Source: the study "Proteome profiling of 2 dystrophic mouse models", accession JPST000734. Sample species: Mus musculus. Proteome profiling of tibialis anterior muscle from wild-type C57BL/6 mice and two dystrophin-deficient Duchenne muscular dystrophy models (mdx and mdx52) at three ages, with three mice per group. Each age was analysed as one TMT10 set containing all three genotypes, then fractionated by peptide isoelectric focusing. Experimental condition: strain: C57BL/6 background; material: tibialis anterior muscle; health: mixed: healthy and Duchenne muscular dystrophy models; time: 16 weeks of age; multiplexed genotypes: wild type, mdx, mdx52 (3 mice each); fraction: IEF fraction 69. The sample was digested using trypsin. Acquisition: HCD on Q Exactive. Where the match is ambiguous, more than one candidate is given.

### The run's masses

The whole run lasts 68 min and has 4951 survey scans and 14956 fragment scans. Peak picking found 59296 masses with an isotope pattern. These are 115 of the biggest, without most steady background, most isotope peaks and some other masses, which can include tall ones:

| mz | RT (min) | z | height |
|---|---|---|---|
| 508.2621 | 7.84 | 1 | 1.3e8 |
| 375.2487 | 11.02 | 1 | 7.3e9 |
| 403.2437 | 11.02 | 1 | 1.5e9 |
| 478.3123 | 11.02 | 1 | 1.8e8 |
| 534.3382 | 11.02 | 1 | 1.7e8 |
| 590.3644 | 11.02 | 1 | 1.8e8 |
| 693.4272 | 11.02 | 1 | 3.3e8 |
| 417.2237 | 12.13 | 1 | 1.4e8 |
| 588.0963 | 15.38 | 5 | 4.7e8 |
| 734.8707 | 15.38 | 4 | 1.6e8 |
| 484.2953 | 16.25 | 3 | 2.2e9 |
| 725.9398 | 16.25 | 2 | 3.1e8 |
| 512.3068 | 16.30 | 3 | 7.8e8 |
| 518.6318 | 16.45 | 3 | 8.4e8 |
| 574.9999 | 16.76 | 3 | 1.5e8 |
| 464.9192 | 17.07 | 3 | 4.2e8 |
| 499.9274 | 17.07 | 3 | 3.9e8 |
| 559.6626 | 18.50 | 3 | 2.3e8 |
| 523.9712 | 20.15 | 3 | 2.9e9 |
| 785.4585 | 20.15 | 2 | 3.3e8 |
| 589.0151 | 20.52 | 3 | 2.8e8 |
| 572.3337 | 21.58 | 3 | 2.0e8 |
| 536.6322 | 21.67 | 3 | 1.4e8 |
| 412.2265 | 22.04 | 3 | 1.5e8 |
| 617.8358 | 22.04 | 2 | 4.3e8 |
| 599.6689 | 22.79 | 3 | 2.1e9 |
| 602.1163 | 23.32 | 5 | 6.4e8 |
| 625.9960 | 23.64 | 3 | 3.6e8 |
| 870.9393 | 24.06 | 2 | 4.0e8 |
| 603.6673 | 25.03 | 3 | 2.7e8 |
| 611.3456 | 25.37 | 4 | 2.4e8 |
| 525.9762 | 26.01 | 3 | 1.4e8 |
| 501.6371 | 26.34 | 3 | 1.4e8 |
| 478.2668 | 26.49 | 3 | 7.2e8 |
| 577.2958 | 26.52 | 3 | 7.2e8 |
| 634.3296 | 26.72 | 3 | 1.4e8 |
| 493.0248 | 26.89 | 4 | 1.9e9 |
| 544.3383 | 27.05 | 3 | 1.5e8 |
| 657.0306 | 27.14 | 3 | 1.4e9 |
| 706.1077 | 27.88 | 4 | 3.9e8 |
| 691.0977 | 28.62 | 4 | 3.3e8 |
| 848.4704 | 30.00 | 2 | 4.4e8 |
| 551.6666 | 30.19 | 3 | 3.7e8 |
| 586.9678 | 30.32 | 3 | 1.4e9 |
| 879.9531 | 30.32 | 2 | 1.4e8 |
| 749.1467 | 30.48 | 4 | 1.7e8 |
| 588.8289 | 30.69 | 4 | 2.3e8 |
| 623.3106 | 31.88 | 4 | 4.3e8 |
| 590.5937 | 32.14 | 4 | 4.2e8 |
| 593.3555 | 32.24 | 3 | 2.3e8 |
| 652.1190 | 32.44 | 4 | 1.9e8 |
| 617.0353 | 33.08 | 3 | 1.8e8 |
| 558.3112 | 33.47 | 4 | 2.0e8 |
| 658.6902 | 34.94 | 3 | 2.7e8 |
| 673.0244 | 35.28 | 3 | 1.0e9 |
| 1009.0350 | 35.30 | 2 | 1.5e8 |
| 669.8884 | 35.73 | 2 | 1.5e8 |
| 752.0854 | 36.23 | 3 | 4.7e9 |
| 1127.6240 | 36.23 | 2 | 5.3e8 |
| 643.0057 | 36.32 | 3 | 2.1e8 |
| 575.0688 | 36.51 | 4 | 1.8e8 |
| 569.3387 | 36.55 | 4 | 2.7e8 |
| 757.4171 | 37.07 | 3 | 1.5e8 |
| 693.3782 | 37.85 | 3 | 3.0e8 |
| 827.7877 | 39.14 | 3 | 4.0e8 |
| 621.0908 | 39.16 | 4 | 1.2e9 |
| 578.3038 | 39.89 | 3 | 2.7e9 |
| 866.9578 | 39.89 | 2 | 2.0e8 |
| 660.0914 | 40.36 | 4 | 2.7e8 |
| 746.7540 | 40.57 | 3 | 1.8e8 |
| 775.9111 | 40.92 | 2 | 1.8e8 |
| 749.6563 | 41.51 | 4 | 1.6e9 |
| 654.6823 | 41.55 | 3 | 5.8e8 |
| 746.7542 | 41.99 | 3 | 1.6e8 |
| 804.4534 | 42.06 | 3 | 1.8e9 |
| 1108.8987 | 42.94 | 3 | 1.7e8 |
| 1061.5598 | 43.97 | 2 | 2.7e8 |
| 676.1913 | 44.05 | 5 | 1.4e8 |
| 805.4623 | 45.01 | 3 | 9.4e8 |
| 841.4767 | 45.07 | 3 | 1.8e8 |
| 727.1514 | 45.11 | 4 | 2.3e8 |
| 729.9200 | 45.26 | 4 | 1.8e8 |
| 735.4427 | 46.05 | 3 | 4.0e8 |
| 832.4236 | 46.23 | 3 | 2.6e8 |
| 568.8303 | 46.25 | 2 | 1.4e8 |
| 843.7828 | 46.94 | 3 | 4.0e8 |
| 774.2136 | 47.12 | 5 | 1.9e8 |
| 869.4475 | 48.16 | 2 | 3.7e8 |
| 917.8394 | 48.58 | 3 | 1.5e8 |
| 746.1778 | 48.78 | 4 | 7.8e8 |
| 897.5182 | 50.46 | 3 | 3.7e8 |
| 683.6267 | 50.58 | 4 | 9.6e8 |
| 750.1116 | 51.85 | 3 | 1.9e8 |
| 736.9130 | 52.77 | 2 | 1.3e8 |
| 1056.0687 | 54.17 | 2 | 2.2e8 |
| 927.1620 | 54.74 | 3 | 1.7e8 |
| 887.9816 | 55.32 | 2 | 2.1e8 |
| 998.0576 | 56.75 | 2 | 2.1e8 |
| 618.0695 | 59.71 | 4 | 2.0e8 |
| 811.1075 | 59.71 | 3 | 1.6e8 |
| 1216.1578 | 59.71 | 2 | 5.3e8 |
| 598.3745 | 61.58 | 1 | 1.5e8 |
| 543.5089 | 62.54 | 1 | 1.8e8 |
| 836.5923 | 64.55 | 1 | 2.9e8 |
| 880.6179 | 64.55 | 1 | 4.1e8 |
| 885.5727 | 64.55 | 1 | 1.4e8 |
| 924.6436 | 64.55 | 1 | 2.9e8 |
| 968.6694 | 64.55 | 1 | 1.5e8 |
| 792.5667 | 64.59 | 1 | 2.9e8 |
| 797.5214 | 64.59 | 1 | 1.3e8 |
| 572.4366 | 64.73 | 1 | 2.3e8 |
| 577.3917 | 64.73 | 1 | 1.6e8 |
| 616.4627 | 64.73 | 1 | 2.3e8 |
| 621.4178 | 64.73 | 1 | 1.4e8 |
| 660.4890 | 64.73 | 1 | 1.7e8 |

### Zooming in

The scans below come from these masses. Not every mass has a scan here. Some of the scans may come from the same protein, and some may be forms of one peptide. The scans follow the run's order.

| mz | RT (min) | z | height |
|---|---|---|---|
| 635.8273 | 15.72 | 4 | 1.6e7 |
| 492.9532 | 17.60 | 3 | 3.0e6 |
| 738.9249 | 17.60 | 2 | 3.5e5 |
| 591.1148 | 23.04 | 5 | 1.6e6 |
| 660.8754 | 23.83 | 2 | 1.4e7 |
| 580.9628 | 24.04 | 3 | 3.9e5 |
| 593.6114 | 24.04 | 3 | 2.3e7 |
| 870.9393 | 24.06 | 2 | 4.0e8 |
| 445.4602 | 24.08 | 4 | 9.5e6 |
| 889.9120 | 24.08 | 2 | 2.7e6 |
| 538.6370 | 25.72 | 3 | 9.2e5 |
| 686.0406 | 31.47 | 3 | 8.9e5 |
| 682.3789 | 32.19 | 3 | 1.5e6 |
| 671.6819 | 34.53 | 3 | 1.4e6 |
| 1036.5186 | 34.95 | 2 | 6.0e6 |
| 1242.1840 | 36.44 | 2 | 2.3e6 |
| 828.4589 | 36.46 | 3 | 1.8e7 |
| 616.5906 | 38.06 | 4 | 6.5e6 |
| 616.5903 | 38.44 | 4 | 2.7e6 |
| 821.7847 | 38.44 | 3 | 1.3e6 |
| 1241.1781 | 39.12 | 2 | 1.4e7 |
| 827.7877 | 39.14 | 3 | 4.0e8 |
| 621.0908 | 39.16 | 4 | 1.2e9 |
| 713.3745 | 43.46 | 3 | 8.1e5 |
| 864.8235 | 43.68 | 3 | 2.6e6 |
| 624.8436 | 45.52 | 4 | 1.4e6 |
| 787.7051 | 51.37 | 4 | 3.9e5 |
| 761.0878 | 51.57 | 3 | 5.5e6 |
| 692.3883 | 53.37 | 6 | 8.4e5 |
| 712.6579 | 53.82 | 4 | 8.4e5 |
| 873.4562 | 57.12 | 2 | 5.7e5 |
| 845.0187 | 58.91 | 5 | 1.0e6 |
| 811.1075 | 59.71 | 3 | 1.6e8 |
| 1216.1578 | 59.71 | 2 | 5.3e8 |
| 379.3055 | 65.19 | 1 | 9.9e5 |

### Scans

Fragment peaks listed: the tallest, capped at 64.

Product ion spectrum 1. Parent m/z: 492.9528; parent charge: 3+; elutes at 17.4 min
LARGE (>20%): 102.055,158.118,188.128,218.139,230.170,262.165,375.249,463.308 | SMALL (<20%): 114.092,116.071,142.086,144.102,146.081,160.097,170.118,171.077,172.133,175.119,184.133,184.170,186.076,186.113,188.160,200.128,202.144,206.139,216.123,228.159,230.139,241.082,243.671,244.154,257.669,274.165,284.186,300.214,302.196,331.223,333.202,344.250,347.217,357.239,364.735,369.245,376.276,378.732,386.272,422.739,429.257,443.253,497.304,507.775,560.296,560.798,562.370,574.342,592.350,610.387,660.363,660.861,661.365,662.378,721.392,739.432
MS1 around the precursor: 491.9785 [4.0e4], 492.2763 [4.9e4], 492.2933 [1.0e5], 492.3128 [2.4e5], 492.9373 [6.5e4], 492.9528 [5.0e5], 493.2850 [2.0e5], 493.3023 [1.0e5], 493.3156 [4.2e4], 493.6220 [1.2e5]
Assigned peaks: 376.276 -> y1, 463.308 -> y2, 592.350 -> y3, 721.392 -> y4, 386.272 -> b1, 257.669 -> b2 2+, 378.732 -> b4 2+, 443.253 -> b5 2+, 507.775 -> b6 2+, 574.342 -> y3-H2O, 497.304 -> b2-NH3, 610.387 -> b3-NH3, 739.432 -> b4-NH3, 102.055 -> Imm-E, 230.170 -> intact tag
Best match: (+229.16)-RQLEEESK(+229.16)
Probability correct: 99%
From: Myosin-4 (Myh4, Q5SX39) (or a close relative)

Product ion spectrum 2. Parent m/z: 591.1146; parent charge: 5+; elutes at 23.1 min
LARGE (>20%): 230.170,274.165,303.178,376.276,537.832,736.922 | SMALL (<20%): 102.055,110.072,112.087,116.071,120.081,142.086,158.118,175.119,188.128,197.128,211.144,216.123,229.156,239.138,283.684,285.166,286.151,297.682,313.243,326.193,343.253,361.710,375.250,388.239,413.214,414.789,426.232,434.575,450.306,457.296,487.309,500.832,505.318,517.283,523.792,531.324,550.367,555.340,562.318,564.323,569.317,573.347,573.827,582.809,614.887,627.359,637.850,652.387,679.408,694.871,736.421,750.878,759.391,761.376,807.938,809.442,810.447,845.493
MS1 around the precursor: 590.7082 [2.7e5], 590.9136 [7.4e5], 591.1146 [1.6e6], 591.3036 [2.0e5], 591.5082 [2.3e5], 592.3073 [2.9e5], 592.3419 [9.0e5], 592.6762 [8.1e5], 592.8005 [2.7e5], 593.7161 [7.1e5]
Assigned peaks: 376.276 -> y1, 505.318 -> y2, 652.387 -> y3, 627.359 -> y6 2+, 388.239 -> b2, 517.283 -> b3, 487.309 -> y2-H2O, 102.055 -> Imm-E, 120.081 -> Imm-F, 230.170 -> intact tag
Best match: (+229.16)-SAETEK(+229.16)EM(+15.99)ANMK(+229.16)EDFEK(+229.16) as its M+2 isotope
Probability correct: 40%
Lower-ranked matches: (+229.16)-SAETEK(+229.16)EMANM(+15.99)K(+229.16)EDFEK(+229.16) as its M+2 isotope 35%; other 25%
From: Myosin-4 (Myh4, Q5SX39), if the peptide is right

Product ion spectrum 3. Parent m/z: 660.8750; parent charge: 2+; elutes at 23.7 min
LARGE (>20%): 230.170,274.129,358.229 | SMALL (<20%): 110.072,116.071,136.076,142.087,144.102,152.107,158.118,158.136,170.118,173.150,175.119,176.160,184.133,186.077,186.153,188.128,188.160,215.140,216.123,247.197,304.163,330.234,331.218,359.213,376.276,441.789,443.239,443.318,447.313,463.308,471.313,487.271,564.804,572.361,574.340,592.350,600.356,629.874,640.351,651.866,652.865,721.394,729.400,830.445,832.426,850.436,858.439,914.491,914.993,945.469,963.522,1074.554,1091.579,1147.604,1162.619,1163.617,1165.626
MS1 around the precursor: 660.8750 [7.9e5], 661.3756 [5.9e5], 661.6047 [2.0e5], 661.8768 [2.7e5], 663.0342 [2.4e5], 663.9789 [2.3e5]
Compared with scan 1, the neutral mass is about 156.10 Da lighter. The peaks in common include that scan's y1, y2, y3 and y4.
Assigned peaks: 376.276 -> y1, 463.308 -> y2, 592.350 -> y3, 721.394 -> y4, 850.436 -> y5, 963.522 -> y6, 358.229 -> b1, 471.313 -> b2, 600.356 -> b3, 729.400 -> b4, 858.439 -> b5, 945.469 -> b6, 574.340 -> y3-H2O, 832.426 -> y5-H2O, 330.234 -> a1, 443.318 -> a2, 572.361 -> a3, 830.445 -> a5, 651.866 -> p-H2O 2+, 230.170 -> intact tag
Best match: (+229.16)-QLEEESK(+229.16)
Probability correct: 99%
From: Myosin-4 (Myh4, Q5SX39) (or a close relative)

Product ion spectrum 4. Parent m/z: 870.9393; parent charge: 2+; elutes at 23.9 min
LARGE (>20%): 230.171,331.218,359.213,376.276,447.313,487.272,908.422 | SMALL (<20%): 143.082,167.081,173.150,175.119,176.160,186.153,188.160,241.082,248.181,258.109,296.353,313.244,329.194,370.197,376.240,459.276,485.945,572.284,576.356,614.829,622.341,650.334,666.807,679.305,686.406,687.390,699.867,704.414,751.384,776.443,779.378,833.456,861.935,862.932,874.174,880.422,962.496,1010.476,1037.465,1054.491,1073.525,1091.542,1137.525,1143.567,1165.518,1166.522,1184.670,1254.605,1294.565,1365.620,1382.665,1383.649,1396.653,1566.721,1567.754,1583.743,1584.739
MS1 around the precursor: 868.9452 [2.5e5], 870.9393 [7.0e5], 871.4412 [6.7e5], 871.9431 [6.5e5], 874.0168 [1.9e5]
Assigned peaks: 376.276 -> y1, 447.313 -> y2, 576.356 -> y3, 704.414 -> y4, 833.456 -> y5, 962.496 -> y6, 1091.542 -> y7, 1254.605 -> y8, 1382.665 -> y9, 359.213 -> b1, 487.272 -> b2, 650.334 -> b3, 779.378 -> b4, 908.422 -> b5, 1037.465 -> b6, 1165.518 -> b7, 1294.565 -> b8, 686.406 -> y4-H2O, 687.390 -> y4-NH3, 1073.525 -> y7-H2O, 331.218 -> a1, 459.276 -> a2, 622.341 -> a3, 751.384 -> a4, 880.422 -> a5, 1137.525 -> a7, 861.935 -> p-H2O 2+, 258.109 -> EQ internal, 230.171 -> intact tag
Best match: (+229.16)-EQYEEEQEAK(+229.16)
Probability correct: 99%
From: Myosin-4 (Myh4, Q5SX39) (or a close relative)

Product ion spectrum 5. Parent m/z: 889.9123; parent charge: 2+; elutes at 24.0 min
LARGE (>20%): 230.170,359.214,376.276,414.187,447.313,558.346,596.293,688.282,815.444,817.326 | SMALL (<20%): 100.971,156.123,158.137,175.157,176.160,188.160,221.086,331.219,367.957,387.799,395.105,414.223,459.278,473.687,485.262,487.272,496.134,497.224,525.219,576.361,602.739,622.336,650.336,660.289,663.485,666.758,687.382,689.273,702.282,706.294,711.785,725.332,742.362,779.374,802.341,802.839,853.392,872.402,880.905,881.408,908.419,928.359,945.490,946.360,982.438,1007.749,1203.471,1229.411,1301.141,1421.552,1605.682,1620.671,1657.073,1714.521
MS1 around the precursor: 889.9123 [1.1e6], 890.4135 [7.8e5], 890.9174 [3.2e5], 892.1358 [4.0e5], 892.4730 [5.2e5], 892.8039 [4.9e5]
Relative to scan 4, this peptide measures about 37.95 Da heavier. Shared peaks include scan 4's b1, b2, b3, y1, y2 and y3. Moved by the same mass: scan 4's b4 to 817.326, b5 to 946.360, b7 to 1203.471.
Assigned peaks: 376.276 -> y1, 447.313 -> y2, 576.361 -> y3, 359.214 -> b1, 487.272 -> b2, 650.336 -> b3, 817.326 -> b4, 946.360 -> b5, 1203.471 -> b7, 558.346 -> y3-H2O, 687.382 -> y4-NH3, 815.444 -> y5-H2O, 928.359 -> b5-H2O, 331.219 -> a1, 459.278 -> a2, 622.336 -> a3, 880.905 -> p-H2O 2+, 881.408 -> p-NH3 2+, 230.170 -> intact tag
Best match: (+229.16)-EQYEEEQEAK(+229.16), carrying a calcium ion in place of two protons (+37.947 Da) at an undetermined site
Probability correct: 90%
From: Myosin-4 (Myh4, Q5SX39) (or a close relative)

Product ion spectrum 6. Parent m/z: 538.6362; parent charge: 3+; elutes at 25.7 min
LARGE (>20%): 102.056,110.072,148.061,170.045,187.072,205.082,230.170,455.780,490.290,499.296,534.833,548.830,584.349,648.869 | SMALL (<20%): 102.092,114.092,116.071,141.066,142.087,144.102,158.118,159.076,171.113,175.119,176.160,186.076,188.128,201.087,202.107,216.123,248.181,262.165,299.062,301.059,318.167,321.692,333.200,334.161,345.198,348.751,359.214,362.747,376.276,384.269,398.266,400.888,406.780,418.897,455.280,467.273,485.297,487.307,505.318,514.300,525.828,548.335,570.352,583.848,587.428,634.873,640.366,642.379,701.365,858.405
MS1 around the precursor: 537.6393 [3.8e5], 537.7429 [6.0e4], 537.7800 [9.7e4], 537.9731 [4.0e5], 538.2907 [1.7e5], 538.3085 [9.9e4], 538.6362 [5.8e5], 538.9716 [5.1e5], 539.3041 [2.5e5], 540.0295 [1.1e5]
Assigned peaks: 148.061 -> y1, 205.082 -> y2, 318.167 -> y3, 587.428 -> b1, 362.747 -> b2 2+, 398.266 -> b3 2+, 455.780 -> b4 2+, 499.296 -> b5 2+, 548.830 -> b6 2+, 584.349 -> b7 2+, 648.869 -> b8 2+, 187.072 -> y2-H2O, 490.290 -> b5-H2O 2+, 171.113 -> VA internal, 201.087 -> AE internal, 102.056 -> Imm-E, 110.072 -> Imm-H, 230.170 -> intact tag
Best match: (+229.16)-K(+229.16)HADSVAELGE
Probability correct: 99%
From: Myosin-4 (Myh4, Q5SX39) (or a close relative)

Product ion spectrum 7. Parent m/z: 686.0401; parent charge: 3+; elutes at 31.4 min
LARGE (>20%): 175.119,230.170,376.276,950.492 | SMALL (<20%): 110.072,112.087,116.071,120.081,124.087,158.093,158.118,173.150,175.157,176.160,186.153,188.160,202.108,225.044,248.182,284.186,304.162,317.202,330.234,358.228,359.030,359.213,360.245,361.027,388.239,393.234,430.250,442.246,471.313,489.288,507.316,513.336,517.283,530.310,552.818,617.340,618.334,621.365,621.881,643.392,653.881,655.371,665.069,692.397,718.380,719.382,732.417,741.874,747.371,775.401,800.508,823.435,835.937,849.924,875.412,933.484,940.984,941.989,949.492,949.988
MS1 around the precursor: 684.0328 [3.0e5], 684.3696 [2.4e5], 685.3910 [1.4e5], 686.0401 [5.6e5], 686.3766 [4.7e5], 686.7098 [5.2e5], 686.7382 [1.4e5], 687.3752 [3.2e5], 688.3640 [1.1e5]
Assigned peaks: 376.276 -> y1, 507.316 -> y2, 621.365 -> y3, 692.397 -> y4, 823.435 -> y5, 655.371 -> y7 2+, 317.202 -> b1, 388.239 -> b2, 517.283 -> b3, 618.334 -> b4, 747.371 -> b5, 552.818 -> b6 2+, 617.340 -> b7 2+, 718.380 -> b9 2+, 775.401 -> b10 2+, 360.245 -> a2, 489.288 -> a3, 719.382 -> a5, 230.170 -> intact tag
Best match: (+229.16)-SAETEK(+229.16)EMANMK(+229.16)
Probability correct: 99%
From: Myosin-4 (Myh4, Q5SX39) (or a close relative)

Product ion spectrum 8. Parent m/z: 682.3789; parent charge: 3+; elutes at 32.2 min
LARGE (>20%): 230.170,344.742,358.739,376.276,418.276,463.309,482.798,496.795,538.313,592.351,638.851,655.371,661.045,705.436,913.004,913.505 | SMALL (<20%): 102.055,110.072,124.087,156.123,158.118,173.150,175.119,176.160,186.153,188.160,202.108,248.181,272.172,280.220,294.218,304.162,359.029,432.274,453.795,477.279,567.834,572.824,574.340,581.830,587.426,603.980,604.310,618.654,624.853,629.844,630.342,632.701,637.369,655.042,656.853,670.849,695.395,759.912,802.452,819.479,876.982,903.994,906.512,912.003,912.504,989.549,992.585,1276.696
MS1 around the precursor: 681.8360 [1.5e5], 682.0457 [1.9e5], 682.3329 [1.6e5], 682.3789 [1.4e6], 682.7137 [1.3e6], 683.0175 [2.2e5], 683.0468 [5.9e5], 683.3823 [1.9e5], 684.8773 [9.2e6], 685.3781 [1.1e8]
Assigned peaks: 376.276 -> y1, 463.309 -> y2, 592.351 -> y3, 705.436 -> y4, 819.479 -> y5, 906.512 -> y6, 587.426 -> b1, 294.218 -> b1 2+, 358.739 -> b2 2+, 432.274 -> b3 2+, 992.585 -> b4, 496.795 -> b4 2+, 670.849 -> b7 2+, 574.340 -> y3-H2O, 802.452 -> y5-NH3, 989.549 -> y7-CH4SO, 1276.696 -> b7-CH4SO, 661.045 -> p-CH4SO 3+, 102.055 -> Imm-E, 230.170 -> intact tag
Best match: (+229.16)-K(+229.16)EFEM(+15.99)SNLQ(+0.98)SK(+229.16)
Probability correct: 99%
From: Myosin-4 (Myh4, Q5SX39) (or a close relative)

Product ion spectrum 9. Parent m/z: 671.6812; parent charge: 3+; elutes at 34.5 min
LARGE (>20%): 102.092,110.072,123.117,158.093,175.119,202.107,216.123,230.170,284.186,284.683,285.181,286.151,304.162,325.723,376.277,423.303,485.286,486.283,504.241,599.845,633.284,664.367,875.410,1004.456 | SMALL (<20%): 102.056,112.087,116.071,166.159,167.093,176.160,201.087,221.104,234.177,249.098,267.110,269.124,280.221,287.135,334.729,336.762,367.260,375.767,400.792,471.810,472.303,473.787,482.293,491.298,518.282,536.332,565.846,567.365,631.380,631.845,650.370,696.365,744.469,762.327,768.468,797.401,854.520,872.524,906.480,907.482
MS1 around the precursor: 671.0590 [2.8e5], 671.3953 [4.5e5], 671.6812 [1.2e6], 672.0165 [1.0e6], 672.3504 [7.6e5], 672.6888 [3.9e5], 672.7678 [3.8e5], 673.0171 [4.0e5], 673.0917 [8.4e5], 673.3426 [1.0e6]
Assigned peaks: 175.119 -> y1, 304.162 -> y2, 504.241 -> y4, 633.284 -> y5, 762.327 -> y6, 875.410 -> y7, 1004.456 -> y8, 158.093 -> y1-NH3, 286.151 -> y2-H2O, 287.135 -> y2-NH3, 102.056 -> Imm-E, 110.072 -> Imm-H, 112.087 -> Imm-R-NH3, 230.170 -> intact tag
Best match: (+229.16)-CRRVQHELEEAEER
Probability correct: 90%
From: a variant or close relative of Myosin-4 (Myh4, Q5SX39)

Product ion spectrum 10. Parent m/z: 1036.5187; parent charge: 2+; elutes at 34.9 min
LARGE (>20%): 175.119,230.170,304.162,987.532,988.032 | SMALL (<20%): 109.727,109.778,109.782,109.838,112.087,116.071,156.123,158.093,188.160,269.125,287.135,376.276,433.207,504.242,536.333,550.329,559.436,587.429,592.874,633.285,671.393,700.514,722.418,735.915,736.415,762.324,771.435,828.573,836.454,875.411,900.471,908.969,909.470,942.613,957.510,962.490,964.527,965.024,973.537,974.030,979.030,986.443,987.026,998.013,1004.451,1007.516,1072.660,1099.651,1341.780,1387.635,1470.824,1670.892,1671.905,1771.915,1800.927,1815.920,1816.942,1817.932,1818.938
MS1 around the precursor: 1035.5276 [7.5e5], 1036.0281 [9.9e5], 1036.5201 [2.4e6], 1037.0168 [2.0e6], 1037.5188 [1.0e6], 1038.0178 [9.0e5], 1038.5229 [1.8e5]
Assigned peaks: 175.119 -> y1, 304.162 -> y2, 433.207 -> y3, 504.242 -> y4, 633.285 -> y5, 762.324 -> y6, 875.411 -> y7, 1004.451 -> y8, 158.093 -> y1-NH3, 287.135 -> y2-NH3, 986.443 -> y8-H2O, 112.087 -> Imm-R-NH3, 230.170 -> intact tag
Best match: (+229.16)-C(+57.02)RRVQ(+0.98)HELEEAEER as its M+1 isotope
Probability correct: 65%
Lower-ranked matches: (+229.16)-C(+57.02)RRVQHELEEAEER as its M+2 isotope 20%
From: a variant or close relative of Myosin-4 (Myh4, Q5SX39)

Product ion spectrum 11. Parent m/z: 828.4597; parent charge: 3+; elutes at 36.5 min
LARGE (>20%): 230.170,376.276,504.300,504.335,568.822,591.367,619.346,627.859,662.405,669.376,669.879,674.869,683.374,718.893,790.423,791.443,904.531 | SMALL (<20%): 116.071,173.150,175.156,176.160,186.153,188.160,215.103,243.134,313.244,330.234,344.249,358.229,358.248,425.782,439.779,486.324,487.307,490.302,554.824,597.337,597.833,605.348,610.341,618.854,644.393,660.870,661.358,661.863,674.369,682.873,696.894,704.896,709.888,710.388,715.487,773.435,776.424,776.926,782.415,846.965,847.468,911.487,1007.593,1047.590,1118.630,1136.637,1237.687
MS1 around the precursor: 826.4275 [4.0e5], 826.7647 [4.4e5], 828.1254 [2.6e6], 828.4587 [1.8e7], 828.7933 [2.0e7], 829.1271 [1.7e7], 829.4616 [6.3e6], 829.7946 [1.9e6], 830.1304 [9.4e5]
Assigned peaks: 376.276 -> y1, 504.335 -> y2, 591.367 -> y3, 662.405 -> y4, 791.443 -> y5, 904.531 -> y6, 1047.590 -> y7, 1118.630 -> y8, 674.369 -> y10 2+, 358.229 -> b1, 715.487 -> b2, 358.248 -> b2 2+, 439.779 -> b3 2+, 1007.593 -> b4, 504.300 -> b4 2+, 1136.637 -> b5, 568.822 -> b5 2+, 1237.687 -> b6, 619.346 -> b6 2+, 683.374 -> b7 2+, 718.893 -> b8 2+, 790.423 -> b9 2+, 846.965 -> b10 2+, 911.487 -> b11 2+, 486.324 -> y2-H2O, 487.307 -> y2-NH3, 644.393 -> y4-H2O, 773.435 -> y5-H2O, 610.341 -> b6-H2O 2+, 674.869 -> b7-NH3 2+, 709.888 -> b8-H2O 2+, 330.234 -> a1, 215.103 -> AE(+14.02) internal, 243.134 -> LE internal, 230.170 -> intact tag, 847.468 -> b10 2+ isotope
Best match: (+229.16)-QK(+229.16)YEETQAE(+14.02)LEASQK(+229.16)
Probability correct: 90%
From: Myosin-4 (Myh4, Q5SX39)

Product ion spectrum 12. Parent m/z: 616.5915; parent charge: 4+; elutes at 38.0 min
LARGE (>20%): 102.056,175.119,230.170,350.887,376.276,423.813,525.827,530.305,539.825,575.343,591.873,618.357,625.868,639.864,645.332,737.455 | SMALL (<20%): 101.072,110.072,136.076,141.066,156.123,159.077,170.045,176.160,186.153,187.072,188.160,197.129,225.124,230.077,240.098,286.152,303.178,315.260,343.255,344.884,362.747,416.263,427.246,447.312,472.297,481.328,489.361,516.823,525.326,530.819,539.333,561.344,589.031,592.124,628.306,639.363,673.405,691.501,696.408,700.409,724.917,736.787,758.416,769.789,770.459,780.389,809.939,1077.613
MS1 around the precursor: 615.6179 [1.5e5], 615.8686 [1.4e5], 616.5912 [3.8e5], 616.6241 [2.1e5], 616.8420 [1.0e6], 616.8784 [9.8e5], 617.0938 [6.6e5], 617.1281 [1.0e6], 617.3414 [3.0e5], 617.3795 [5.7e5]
Assigned peaks: 175.119 -> y1, 303.178 -> y2, 416.263 -> y3, 530.305 -> y4, 645.332 -> y5, 758.416 -> y6, 362.747 -> b2 2+, 539.825 -> b6 2+, 575.343 -> b7 2+, 639.864 -> b8 2+, 696.408 -> b9 2+, 724.917 -> b10 2+, 286.152 -> y2-NH3, 628.306 -> y5-NH3, 530.819 -> b6-H2O 2+, 101.072 -> Imm-Q, 102.056 -> Imm-E, 110.072 -> Imm-H, 230.170 -> intact tag
Best match: (+229.16)-K(+229.16)HAD(-18.01)SVAELGEQIDNLQR
Probability correct: 70%
Lower-ranked matches: (+229.16)-K(+229.16)HADS(-18.01)VAELGEQIDNLQR 15%; other 15%
From: Myosin-4 (Myh4, Q5SX39) (or a close relative)

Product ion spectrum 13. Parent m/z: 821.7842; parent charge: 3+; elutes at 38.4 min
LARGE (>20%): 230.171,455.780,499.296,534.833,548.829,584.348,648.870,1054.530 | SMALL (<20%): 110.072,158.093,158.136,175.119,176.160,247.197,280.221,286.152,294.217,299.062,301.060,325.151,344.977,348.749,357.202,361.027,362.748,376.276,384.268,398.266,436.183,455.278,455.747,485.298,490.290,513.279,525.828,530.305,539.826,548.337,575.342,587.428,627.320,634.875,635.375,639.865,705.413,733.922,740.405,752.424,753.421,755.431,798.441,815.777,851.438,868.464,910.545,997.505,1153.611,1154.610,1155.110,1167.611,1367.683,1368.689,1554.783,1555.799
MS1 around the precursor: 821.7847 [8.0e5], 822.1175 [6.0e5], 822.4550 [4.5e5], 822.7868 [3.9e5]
Compared with scan 6, the neutral mass is about 849.44 Da heavier. Recurring here: that scan's b1, b2 2+, b3 2+, b4 2+, b5 2+, b6 2+, b7 2+ and b8 2+. Moved by the same mass: that scan's y1 to 997.505 (y8 here), y2 to 1054.530 (y9 here), y3 to 1167.611 (y10 here).
Assigned peaks: 175.119 -> y1, 530.305 -> y4, 627.320 -> y5, 740.405 -> y6, 868.464 -> y7, 997.505 -> y8, 1054.530 -> y9, 1167.611 -> y10, 1367.683 -> y12, 587.428 -> b1, 294.217 -> b1 2+, 362.748 -> b2 2+, 398.266 -> b3 2+, 910.545 -> b4, 455.780 -> b4 2+, 499.296 -> b5 2+, 548.829 -> b6 2+, 584.348 -> b7 2+, 648.870 -> b8 2+, 705.413 -> b9 2+, 733.922 -> b10 2+, 798.441 -> b11 2+, 158.093 -> y1-NH3, 286.152 -> y2-NH3, 513.279 -> y4-NH3, 851.438 -> y7-NH3, 490.290 -> b5-H2O 2+, 539.826 -> b6-H2O 2+, 575.342 -> b7-H2O 2+, 639.865 -> b8-H2O 2+, 815.777 -> p-H2O 3+, 325.151 -> ID(-18.01)N internal, 110.072 -> Imm-H, 230.171 -> intact tag
Best match: (+229.16)-K(+229.16)HADSVAELGEQID(-18.01)NLQR
Probability correct: 90%
From: Myosin-4 (Myh4, Q5SX39) (or a close relative)

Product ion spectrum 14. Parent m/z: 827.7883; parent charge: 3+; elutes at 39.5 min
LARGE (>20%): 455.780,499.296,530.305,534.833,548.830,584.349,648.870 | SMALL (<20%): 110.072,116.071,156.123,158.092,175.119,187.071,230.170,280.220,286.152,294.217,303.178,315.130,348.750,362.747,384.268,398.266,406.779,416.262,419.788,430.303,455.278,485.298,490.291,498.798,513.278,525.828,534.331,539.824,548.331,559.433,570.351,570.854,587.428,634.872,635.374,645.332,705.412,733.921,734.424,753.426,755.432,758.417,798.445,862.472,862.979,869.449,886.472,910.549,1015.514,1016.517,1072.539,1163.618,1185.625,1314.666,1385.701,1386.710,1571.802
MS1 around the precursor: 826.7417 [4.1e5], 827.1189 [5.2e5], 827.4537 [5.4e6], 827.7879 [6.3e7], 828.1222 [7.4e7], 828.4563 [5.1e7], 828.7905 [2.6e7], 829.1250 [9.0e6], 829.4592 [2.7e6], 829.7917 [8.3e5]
Against scan 13, the neutral mass is about 18.01 Da heavier. The peaks in common include that scan's b6 2+, b7 2+, b8 2+, b9 2+, b10 2+, b11 2+, y1 and y4. Shifted by that mass: that scan's y5 to 645.332, y6 to 758.417, y7 to 886.472, y8 to 1015.514, y9 to 1072.539.
Assigned peaks: 175.119 -> y1, 303.178 -> y2, 416.262 -> y3, 530.305 -> y4, 645.332 -> y5, 758.417 -> y6, 886.472 -> y7, 1015.514 -> y8, 1072.539 -> y9, 1185.625 -> y10, 1314.666 -> y11, 1385.701 -> y12, 1571.802 -> y14, 587.428 -> b1, 294.217 -> b1 2+, 362.747 -> b2 2+, 398.266 -> b3 2+, 910.549 -> b4, 455.780 -> b4 2+, 499.296 -> b5 2+, 548.830 -> b6 2+, 584.349 -> b7 2+, 648.870 -> b8 2+, 705.412 -> b9 2+, 733.921 -> b10 2+, 798.445 -> b11 2+, 862.472 -> b12 2+, 158.092 -> y1-NH3, 286.152 -> y2-NH3, 513.278 -> y4-NH3, 869.449 -> y7-NH3, 490.291 -> b5-H2O 2+, 539.824 -> b6-H2O 2+, 559.433 -> a1, 187.071 -> AD internal, 315.130 -> GEQ internal, 110.072 -> Imm-H, 230.170 -> intact tag, 734.424 -> b10 2+ isotope, 862.979 -> b12 2+ isotope, 1016.517 -> y8 isotope, 1386.710 -> y12 isotope
Best match: (+229.16)-K(+229.16)HADSVAELGEQIDNLQR
Probability correct: 99%
From: Myosin-4 (Myh4, Q5SX39) (or a close relative)

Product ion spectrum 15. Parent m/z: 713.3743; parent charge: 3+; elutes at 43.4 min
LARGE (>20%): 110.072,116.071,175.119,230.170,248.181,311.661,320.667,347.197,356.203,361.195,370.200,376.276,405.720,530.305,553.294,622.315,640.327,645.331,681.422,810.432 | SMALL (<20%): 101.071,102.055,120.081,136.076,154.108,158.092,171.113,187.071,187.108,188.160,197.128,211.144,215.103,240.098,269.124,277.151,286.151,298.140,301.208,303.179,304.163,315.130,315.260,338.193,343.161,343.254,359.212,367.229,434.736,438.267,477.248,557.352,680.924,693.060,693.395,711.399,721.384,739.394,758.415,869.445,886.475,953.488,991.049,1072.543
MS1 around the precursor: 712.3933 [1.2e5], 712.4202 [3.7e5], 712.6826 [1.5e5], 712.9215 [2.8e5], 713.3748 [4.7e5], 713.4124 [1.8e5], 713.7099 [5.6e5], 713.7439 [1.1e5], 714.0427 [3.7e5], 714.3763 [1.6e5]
Assigned peaks: 175.119 -> y1, 303.179 -> y2, 530.305 -> y4, 645.331 -> y5, 758.415 -> y6, 886.475 -> y7, 1072.543 -> y9, 367.229 -> b1, 438.267 -> b2, 553.294 -> b3, 277.151 -> b3 2+, 953.488 -> b7, 477.248 -> b7 2+, 158.092 -> y1-NH3, 286.151 -> y2-NH3, 869.445 -> y7-NH3, 434.736 -> y7-H2O 2+, 315.130 -> GEQ internal, 343.161 -> IDN internal, 101.071 -> Imm-Q, 102.055 -> Imm-E, 110.072 -> Imm-H, 230.170 -> intact tag
Best match: (+229.16)-HADTVAELGEQIDNLQR
Probability correct: 99%
From: a variant or close relative of Myosin-4 (Myh4, Q5SX39)

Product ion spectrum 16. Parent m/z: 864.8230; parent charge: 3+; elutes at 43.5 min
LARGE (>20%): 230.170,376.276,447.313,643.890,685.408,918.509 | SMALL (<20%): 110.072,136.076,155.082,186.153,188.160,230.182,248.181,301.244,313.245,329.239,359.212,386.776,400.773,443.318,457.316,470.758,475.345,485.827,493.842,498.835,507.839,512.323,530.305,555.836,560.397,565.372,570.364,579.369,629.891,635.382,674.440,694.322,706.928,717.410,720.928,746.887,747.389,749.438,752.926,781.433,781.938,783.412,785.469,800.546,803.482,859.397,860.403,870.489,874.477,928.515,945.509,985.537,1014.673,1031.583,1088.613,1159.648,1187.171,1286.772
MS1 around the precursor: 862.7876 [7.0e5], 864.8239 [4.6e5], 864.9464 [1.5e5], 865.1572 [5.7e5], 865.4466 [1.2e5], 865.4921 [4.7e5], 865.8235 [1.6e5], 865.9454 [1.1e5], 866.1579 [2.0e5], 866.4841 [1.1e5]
Assigned peaks: 376.276 -> y1, 447.313 -> y2, 560.397 -> y3, 674.440 -> y4, 803.482 -> y5, 918.509 -> y6, 1088.613 -> y8, 1159.648 -> y9, 329.239 -> b1, 800.546 -> b3, 400.773 -> b3 2+, 457.316 -> b4 2+, 1014.673 -> b5, 507.839 -> b5 2+, 579.369 -> b6 2+, 1286.772 -> b7, 643.890 -> b7 2+, 717.410 -> b8 2+, 752.926 -> b9 2+, 781.433 -> b10 2+, 785.469 -> y5-H2O, 498.835 -> b5-H2O 2+, 570.364 -> b6-H2O 2+, 635.382 -> b7-NH3 2+, 301.244 -> a1, 230.170 -> intact tag, 781.938 -> b10 2+ isotope
Best match: (+229.16)-VK(+229.16)NLTE(+14.02)EM(+15.99)AGLDENIAK(+229.16)
Probability correct: 85%
Lower-ranked matches: (+229.16)-VK(+229.16)NLTEE(+14.02)M(+15.99)AGLDENIAK(+229.16) 5%
From: Myosin-4 (Myh4, Q5SX39) (or a close relative)

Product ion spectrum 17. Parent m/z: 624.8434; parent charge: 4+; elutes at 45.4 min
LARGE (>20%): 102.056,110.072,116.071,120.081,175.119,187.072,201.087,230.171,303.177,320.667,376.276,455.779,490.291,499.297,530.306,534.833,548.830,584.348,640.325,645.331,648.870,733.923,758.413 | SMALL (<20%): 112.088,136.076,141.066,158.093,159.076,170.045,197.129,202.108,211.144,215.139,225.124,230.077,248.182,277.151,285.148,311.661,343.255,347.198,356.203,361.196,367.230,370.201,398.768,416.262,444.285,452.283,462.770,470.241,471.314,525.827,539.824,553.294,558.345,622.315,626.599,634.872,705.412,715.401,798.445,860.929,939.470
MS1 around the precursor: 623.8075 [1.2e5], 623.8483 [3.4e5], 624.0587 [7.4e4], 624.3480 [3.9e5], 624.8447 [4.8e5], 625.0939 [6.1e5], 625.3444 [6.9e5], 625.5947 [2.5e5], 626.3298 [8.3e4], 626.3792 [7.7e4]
Compared with scan 15, this peptide measures about 358.24 Da heavier. The peaks in common include that scan's y1, y2, y4, y5 and y6.
Assigned peaks: 175.119 -> y1, 303.177 -> y2, 416.262 -> y3, 530.306 -> y4, 645.331 -> y5, 758.413 -> y6, 455.779 -> b4 2+, 158.093 -> y1-NH3, 102.056 -> Imm-E, 110.072 -> Imm-H, 112.088 -> Imm-R-NH3, 230.171 -> intact tag
Best match: (+229.16)-K(+229.16)HADTVAELGEQ(+0.98)IDNLQR
Probability correct: 70%
Lower-ranked matches: (+229.16)-K(+229.16)HADTVAELGEQIDNLQR as its M+1 isotope 10%; other 20%
From: a variant or close relative of Myosin-4 (Myh4, Q5SX39), if the peptide is right

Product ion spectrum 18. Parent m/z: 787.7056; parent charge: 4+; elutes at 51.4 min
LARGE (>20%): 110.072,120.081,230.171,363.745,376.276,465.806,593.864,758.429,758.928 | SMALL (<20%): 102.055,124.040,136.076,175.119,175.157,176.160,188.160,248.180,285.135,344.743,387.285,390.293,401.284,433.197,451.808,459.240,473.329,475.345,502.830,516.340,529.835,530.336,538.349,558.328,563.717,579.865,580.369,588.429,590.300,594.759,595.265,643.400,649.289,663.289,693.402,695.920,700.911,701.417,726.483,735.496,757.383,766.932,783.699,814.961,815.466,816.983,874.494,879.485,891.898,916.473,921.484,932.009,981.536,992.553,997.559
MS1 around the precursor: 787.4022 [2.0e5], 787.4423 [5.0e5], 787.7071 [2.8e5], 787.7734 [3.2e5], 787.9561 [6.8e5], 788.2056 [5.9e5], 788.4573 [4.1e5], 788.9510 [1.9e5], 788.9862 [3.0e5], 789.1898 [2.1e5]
Assigned peaks: 376.276 -> y1, 502.830 -> y4 2+, 695.920 -> y8 2+, 816.983 -> y10 2+, 874.494 -> y11 2+, 932.009 -> y12 2+, 981.536 -> y13 2+, 344.743 -> b2 2+, 401.284 -> b3 2+, 465.806 -> b4 2+, 529.835 -> b5 2+, 593.864 -> b6 2+, 643.400 -> b7 2+, 700.911 -> b8 2+, 758.429 -> b9 2+, 814.961 -> b10 2+, 879.485 -> b11 2+, 102.055 -> Imm-E, 230.171 -> intact tag, 530.336 -> b5 2+ isotope, 701.417 -> b8 2+ isotope, 758.928 -> b9 2+ isotope
Best match: (+229.16)-TK(+229.16)LEQQVDDLEGSLEQE(+14.02)K(+229.16)K(+229.16)
Probability correct: 75%
Lower-ranked matches: (+229.16)-TK(+229.16)LEQQVDDLEGSLE(+14.02)QEK(+229.16)K(+229.16) 15%; other 10%
From: Myosin-4 (Myh4, Q5SX39) (or a close relative)

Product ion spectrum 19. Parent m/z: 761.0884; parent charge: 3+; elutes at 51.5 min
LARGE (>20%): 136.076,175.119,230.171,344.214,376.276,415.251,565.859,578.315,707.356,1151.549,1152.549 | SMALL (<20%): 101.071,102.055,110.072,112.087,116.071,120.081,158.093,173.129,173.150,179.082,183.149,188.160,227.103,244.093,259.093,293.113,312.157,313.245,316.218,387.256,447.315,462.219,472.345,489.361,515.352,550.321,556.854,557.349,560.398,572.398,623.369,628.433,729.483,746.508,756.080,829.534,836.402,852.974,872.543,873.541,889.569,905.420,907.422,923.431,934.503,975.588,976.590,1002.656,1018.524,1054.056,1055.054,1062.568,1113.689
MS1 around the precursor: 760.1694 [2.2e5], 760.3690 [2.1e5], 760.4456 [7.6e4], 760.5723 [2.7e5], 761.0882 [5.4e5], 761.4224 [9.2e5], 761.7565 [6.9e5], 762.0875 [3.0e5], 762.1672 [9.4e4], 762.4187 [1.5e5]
Assigned peaks: 175.119 -> y1, 746.508 -> y4, 889.569 -> y5, 1002.656 -> y6, 565.859 -> y7 2+, 623.369 -> y8 2+, 344.214 -> b1, 415.251 -> b2, 578.315 -> b3, 707.356 -> b4, 836.402 -> b5, 923.431 -> b6, 1151.549 -> b8, 158.093 -> y1-NH3, 515.352 -> y2-NH3, 628.433 -> y3-NH3, 729.483 -> y4-NH3, 872.543 -> y5-NH3, 1113.689 -> y7-NH3, 556.854 -> y7-H2O 2+, 557.349 -> y7-NH3 2+, 905.420 -> b6-H2O, 316.218 -> a1, 387.256 -> a2, 550.321 -> a3, 244.093 -> DQ internal, 259.093 -> EE internal, 293.113 -> YE internal, 572.398 -> TLK(+229.16) internal, 101.071 -> Imm-Q, 102.055 -> Imm-E, 112.087 -> Imm-R-NH3, 136.076 -> Imm-Y, 230.171 -> intact tag, 873.541 -> y5-NH3 isotope, 1152.549 -> b8 isotope
Best match: (+229.16)-NAYEESLDQLE(+14.02)TLK(+229.16)R
Probability correct: 90%
From: Myosin-4 (Myh4, Q5SX39) (or a close relative)

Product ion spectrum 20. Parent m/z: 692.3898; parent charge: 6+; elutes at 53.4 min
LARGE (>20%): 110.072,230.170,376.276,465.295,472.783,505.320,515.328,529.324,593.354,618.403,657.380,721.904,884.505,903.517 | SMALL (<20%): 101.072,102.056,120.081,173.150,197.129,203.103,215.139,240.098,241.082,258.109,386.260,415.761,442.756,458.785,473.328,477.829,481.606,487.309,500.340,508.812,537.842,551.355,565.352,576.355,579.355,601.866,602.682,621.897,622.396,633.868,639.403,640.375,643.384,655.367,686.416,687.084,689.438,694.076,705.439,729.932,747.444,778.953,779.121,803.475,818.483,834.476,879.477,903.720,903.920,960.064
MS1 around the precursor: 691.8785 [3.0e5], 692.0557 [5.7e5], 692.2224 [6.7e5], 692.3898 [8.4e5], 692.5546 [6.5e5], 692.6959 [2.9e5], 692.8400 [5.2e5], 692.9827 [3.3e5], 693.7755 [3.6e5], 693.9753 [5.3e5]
Assigned peaks: 376.276 -> y1, 505.320 -> y2, 618.403 -> y3, 747.444 -> y4, 884.505 -> y5, 442.756 -> y5 2+, 803.475 -> y10 2+, 903.517 -> y12 2+, 602.682 -> y12 3+, 960.064 -> y13 2+, 640.375 -> y13 3+, 415.761 -> b3 2+, 472.783 -> b4 2+, 529.324 -> b5 2+, 593.354 -> b6 2+, 657.380 -> b7 2+, 721.904 -> b8 2+, 879.477 -> b11 2+, 487.309 -> y2-H2O, 197.129 -> LT-H2O internal, 215.139 -> LT internal, 240.098 -> QE-H2O internal, 258.109 -> QE internal, 101.072 -> Imm-Q, 102.056 -> Imm-E, 110.072 -> Imm-H, 230.170 -> intact tag
Best match: (+229.16)-ENK(+229.16)NLQQEISDLTEQIAEGGK(+229.16)HIHELEK(+229.16) as its M+2 isotope
Probability correct: 98%
From: Myosin-4 (Myh4, Q5SX39) (or a close relative)

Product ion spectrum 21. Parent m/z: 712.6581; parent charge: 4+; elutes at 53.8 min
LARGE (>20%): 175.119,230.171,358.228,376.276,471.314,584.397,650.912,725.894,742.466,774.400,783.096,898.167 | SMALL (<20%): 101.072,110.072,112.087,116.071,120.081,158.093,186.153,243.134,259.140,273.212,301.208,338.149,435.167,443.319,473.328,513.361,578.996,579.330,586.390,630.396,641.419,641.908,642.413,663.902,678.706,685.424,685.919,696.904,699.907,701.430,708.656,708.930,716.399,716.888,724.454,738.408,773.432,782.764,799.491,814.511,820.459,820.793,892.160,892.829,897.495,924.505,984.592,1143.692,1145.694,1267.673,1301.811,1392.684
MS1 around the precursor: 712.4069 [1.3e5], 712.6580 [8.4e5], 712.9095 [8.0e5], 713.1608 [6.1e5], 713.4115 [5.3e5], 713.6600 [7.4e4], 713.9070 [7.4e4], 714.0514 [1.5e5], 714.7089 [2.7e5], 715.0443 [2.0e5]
Assigned peaks: 175.119 -> y1, 630.396 -> y5, 701.430 -> y6, 814.511 -> y7, 586.390 -> y8 2+, 650.912 -> y9 2+, 578.996 -> y12 3+, 301.208 -> b1, 358.228 -> b2, 471.314 -> b3, 584.397 -> b4, 641.419 -> b5, 742.466 -> b6, 984.592 -> b8, 716.888 -> b11 2+, 774.400 -> b12 2+, 678.706 -> b14 3+, 716.399 -> b15 3+, 782.764 -> b17 3+, 820.459 -> b18 3+, 158.093 -> y1-NH3, 259.140 -> y2-NH3, 641.908 -> y9-H2O 2+, 699.907 -> y10-NH3 2+, 724.454 -> b6-H2O, 273.212 -> a1, 443.319 -> a3, 243.134 -> LE internal, 435.167 -> M(+31.99)RD internal, 101.072 -> Imm-Q, 112.087 -> Imm-R-NH3, 230.171 -> intact tag, 579.330 -> y12 3+ isotope, 642.413 -> y9-H2O 2+ isotope, 783.096 -> b17 3+ isotope, 820.793 -> b18 3+ isotope
Best match: (+229.16)-AGLLGTLEEM(+31.99)RDEK(+229.16)LAQLITR
Probability correct: 85%
Lower-ranked matches: other 15%
From: Myosin-4 (Myh4, Q5SX39)

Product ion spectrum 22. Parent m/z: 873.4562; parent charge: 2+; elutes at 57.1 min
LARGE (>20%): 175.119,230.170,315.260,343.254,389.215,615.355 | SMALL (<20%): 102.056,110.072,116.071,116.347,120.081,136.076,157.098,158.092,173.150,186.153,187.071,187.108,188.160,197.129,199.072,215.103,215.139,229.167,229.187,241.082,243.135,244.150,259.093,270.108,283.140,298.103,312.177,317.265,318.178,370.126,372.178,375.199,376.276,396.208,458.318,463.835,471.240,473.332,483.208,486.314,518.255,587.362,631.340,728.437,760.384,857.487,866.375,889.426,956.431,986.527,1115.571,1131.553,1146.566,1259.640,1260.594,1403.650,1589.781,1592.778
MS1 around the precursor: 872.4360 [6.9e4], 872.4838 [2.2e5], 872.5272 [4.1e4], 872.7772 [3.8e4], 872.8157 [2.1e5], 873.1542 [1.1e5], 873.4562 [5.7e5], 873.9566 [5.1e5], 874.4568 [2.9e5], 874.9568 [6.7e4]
Assigned peaks: 175.119 -> y1, 318.178 -> y2, 389.215 -> y3, 518.255 -> y4, 631.340 -> y5, 760.384 -> y6, 889.426 -> y7, 1131.553 -> y9, 1260.594 -> y10, 1403.650 -> y11, 343.254 -> b1, 486.314 -> b2, 615.355 -> b3, 728.437 -> b4, 857.487 -> b5, 986.527 -> b6, 1115.571 -> b7, 158.092 -> y1-NH3, 372.178 -> y6-NH3 2+, 315.260 -> a1, 458.318 -> a2, 587.362 -> a3, 187.108 -> AE(+14.02)-CO internal, 215.103 -> AE(+14.02) internal, 215.139 -> EL-CO internal, 241.082 -> EE-H2O internal, 243.135 -> EL internal, 259.093 -> EE internal, 102.056 -> Imm-E, 230.170 -> intact tag
Best match: (+229.16)-IE(+14.02)ELEEEIEAE(+14.02)R
Probability correct: 45%
Lower-ranked matches: (+229.16)-IE(+14.02)ELEEELEAE(+14.02)R 45%
From: Myosin-4 (Myh4, Q5SX39) (or a close relative)

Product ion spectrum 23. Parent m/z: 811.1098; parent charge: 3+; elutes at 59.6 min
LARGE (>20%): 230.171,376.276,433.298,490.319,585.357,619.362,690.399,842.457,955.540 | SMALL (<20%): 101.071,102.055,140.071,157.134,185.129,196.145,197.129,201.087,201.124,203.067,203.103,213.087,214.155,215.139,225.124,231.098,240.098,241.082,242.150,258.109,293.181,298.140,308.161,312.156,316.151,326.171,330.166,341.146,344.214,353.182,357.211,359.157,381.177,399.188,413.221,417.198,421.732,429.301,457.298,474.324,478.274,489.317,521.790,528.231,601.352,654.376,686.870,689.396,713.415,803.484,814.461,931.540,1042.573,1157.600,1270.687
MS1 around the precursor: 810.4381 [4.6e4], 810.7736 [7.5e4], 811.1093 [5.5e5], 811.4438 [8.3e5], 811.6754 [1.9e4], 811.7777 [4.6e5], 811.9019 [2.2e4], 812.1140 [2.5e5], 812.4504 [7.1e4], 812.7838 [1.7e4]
Assigned peaks: 376.276 -> y1, 433.298 -> y2, 490.319 -> y3, 619.362 -> y4, 690.399 -> y5, 803.484 -> y6, 931.540 -> y7, 344.214 -> b1, 457.298 -> b2, 585.357 -> b3, 713.415 -> b4, 842.457 -> b5, 955.540 -> b6, 1042.573 -> b7, 1157.600 -> b8, 1270.687 -> b9, 601.352 -> y4-H2O, 521.790 -> y8-H2O 2+, 429.301 -> a2, 814.461 -> a5, 157.134 -> IA-CO internal, 185.129 -> IA internal, 197.129 -> LT-H2O internal, 201.087 -> AE internal, 201.124 -> IS internal, 203.067 -> SD internal, 203.103 -> TE-CO internal, 213.087 -> TE-H2O internal, 214.155 -> LQ-CO internal, 215.139 -> LT internal, 231.098 -> TE internal, 240.098 -> QE-H2O internal, 242.150 -> LQ internal, 258.109 -> QE internal, 298.140 -> ISD-H2O internal, 312.156 -> EIS-H2O internal, 316.151 -> ISD internal, 330.166 -> EIS internal, 341.146 -> TEQ-H2O internal, 359.157 -> TEQ internal, 417.198 -> SDLT internal, 101.071 -> Imm-Q, 102.055 -> Imm-E, 230.171 -> intact tag
Best match: (+229.16)-NLQQEISDLTEQIAEGGK(+229.16)
Probability correct: 99%
From: Myosin-4 (Myh4, Q5SX39) (or a close relative)

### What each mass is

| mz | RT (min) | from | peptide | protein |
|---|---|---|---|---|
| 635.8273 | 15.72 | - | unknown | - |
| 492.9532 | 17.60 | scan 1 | (+229.16)-RQLEEESK(+229.16) | Myh4 (or a close relative) |
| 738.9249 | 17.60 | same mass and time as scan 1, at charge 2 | (+229.16)-RQLEEESK(+229.16) | Myh4 (or a close relative) |
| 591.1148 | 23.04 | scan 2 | (+229.16)-SAETEK(+229.16)EM(+15.99)ANMK(+229.16)EDFEK(+229.16) as its M+2 isotope (only a guess) | Myh4, if the peptide is right |
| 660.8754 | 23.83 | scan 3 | (+229.16)-QLEEESK(+229.16) | Myh4 (or a close relative) |
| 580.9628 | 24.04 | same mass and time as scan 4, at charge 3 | (+229.16)-EQYEEEQEAK(+229.16) | Myh4 (or a close relative) |
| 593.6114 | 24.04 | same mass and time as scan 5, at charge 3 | (+229.16)-EQYEEEQEAK(+229.16) + a calcium ion in place of two protons (+37.947 Da) (site open) | Myh4 (or a close relative) |
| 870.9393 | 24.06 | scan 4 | (+229.16)-EQYEEEQEAK(+229.16) | Myh4 (or a close relative) |
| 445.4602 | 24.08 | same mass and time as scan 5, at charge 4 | (+229.16)-EQYEEEQEAK(+229.16) and a calcium ion in place of two protons (+37.947 Da), position not fixed by the fragments | Myh4 (or a close relative) |
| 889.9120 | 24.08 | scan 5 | (+229.16)-EQYEEEQEAK(+229.16), carrying a calcium ion in place of two protons (+37.947 Da) at an undetermined site | Myh4 (or a close relative) |
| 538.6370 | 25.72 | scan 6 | (+229.16)-K(+229.16)HADSVAELGE | Myh4 (or a close relative) |
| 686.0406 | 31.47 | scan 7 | (+229.16)-SAETEK(+229.16)EMANMK(+229.16) | Myh4 (or a close relative) |
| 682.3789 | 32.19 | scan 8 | (+229.16)-K(+229.16)EFEM(+15.99)SNLQ(+0.98)SK(+229.16) | Myh4 (or a close relative) |
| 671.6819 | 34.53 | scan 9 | (+229.16)-CRRVQHELEEAEER | a variant or close relative of Myh4 |
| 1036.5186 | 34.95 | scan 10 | (+229.16)-C(+57.02)RRVQ(+0.98)HELEEAEER as its M+1 isotope (uncertain) | a variant or close relative of Myh4 |
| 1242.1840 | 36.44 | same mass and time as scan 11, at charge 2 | (+229.16)-QK(+229.16)YEETQAE(+14.02)LEASQK(+229.16) | Myh4 |
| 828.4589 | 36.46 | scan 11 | (+229.16)-QK(+229.16)YEETQAE(+14.02)LEASQK(+229.16) | Myh4 |
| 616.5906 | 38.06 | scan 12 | (+229.16)-K(+229.16)HAD(-18.01)SVAELGEQIDNLQR (site uncertain) | Myh4 (or a close relative) |
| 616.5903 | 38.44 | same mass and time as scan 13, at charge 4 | (+229.16)-K(+229.16)HADSVAELGEQID(-18.01)NLQR | Myh4 (or a close relative) |
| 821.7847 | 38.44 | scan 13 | (+229.16)-K(+229.16)HADSVAELGEQID(-18.01)NLQR | Myh4 (or a close relative) |
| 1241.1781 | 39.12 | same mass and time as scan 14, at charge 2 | (+229.16)-K(+229.16)HADSVAELGEQIDNLQR | Myh4 (or a close relative) |
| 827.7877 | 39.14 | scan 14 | (+229.16)-K(+229.16)HADSVAELGEQIDNLQR | Myh4 (or a close relative) |
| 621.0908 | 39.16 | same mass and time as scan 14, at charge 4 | (+229.16)-K(+229.16)HADSVAELGEQIDNLQR | Myh4 (or a close relative) |
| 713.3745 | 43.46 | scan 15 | (+229.16)-HADTVAELGEQIDNLQR | a variant or close relative of Myh4 |
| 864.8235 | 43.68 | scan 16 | (+229.16)-VK(+229.16)NLTE(+14.02)EM(+15.99)AGLDENIAK(+229.16) (site uncertain) | Myh4 (or a close relative) |
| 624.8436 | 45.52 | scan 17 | (+229.16)-K(+229.16)HADTVAELGEQ(+0.98)IDNLQR (uncertain) | a variant or close relative of Myh4, if the peptide is right |
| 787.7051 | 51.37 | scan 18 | (+229.16)-TK(+229.16)LEQQVDDLEGSLEQE(+14.02)K(+229.16)K(+229.16) (site uncertain) | Myh4 (or a close relative) |
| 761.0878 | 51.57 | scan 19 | (+229.16)-NAYEESLDQLE(+14.02)TLK(+229.16)R | Myh4 (or a close relative) |
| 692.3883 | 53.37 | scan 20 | (+229.16)-ENK(+229.16)NLQQEISDLTEQIAEGGK(+229.16)HIHELEK(+229.16) as its M+2 isotope | Myh4 (or a close relative) |
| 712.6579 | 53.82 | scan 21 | (+229.16)-AGLLGTLEEM(+31.99)RDEK(+229.16)LAQLITR | Myh4 |
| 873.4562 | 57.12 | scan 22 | (+229.16)-IE(+14.02)ELEEEIEAE(+14.02)R (I or L uncertain) | Myh4 (or a close relative) |
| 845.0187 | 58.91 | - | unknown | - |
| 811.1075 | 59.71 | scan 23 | (+229.16)-NLQQEISDLTEQIAEGGK(+229.16) | Myh4 (or a close relative) |
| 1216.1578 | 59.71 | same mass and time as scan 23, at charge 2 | (+229.16)-NLQQEISDLTEQIAEGGK(+229.16) | Myh4 (or a close relative) |
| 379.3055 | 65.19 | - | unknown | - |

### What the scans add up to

- Scans 1, 3, 4, 5, 6, 7, 8, 9, 10, 11, 12, 13, 14, 15, 16, 18, 19, 20, 21, 22 and 23: 17 peptides of Myosin-4 (Myh4, Q5SX39) or of its close relatives. Scans 2 and 17 may belong here too.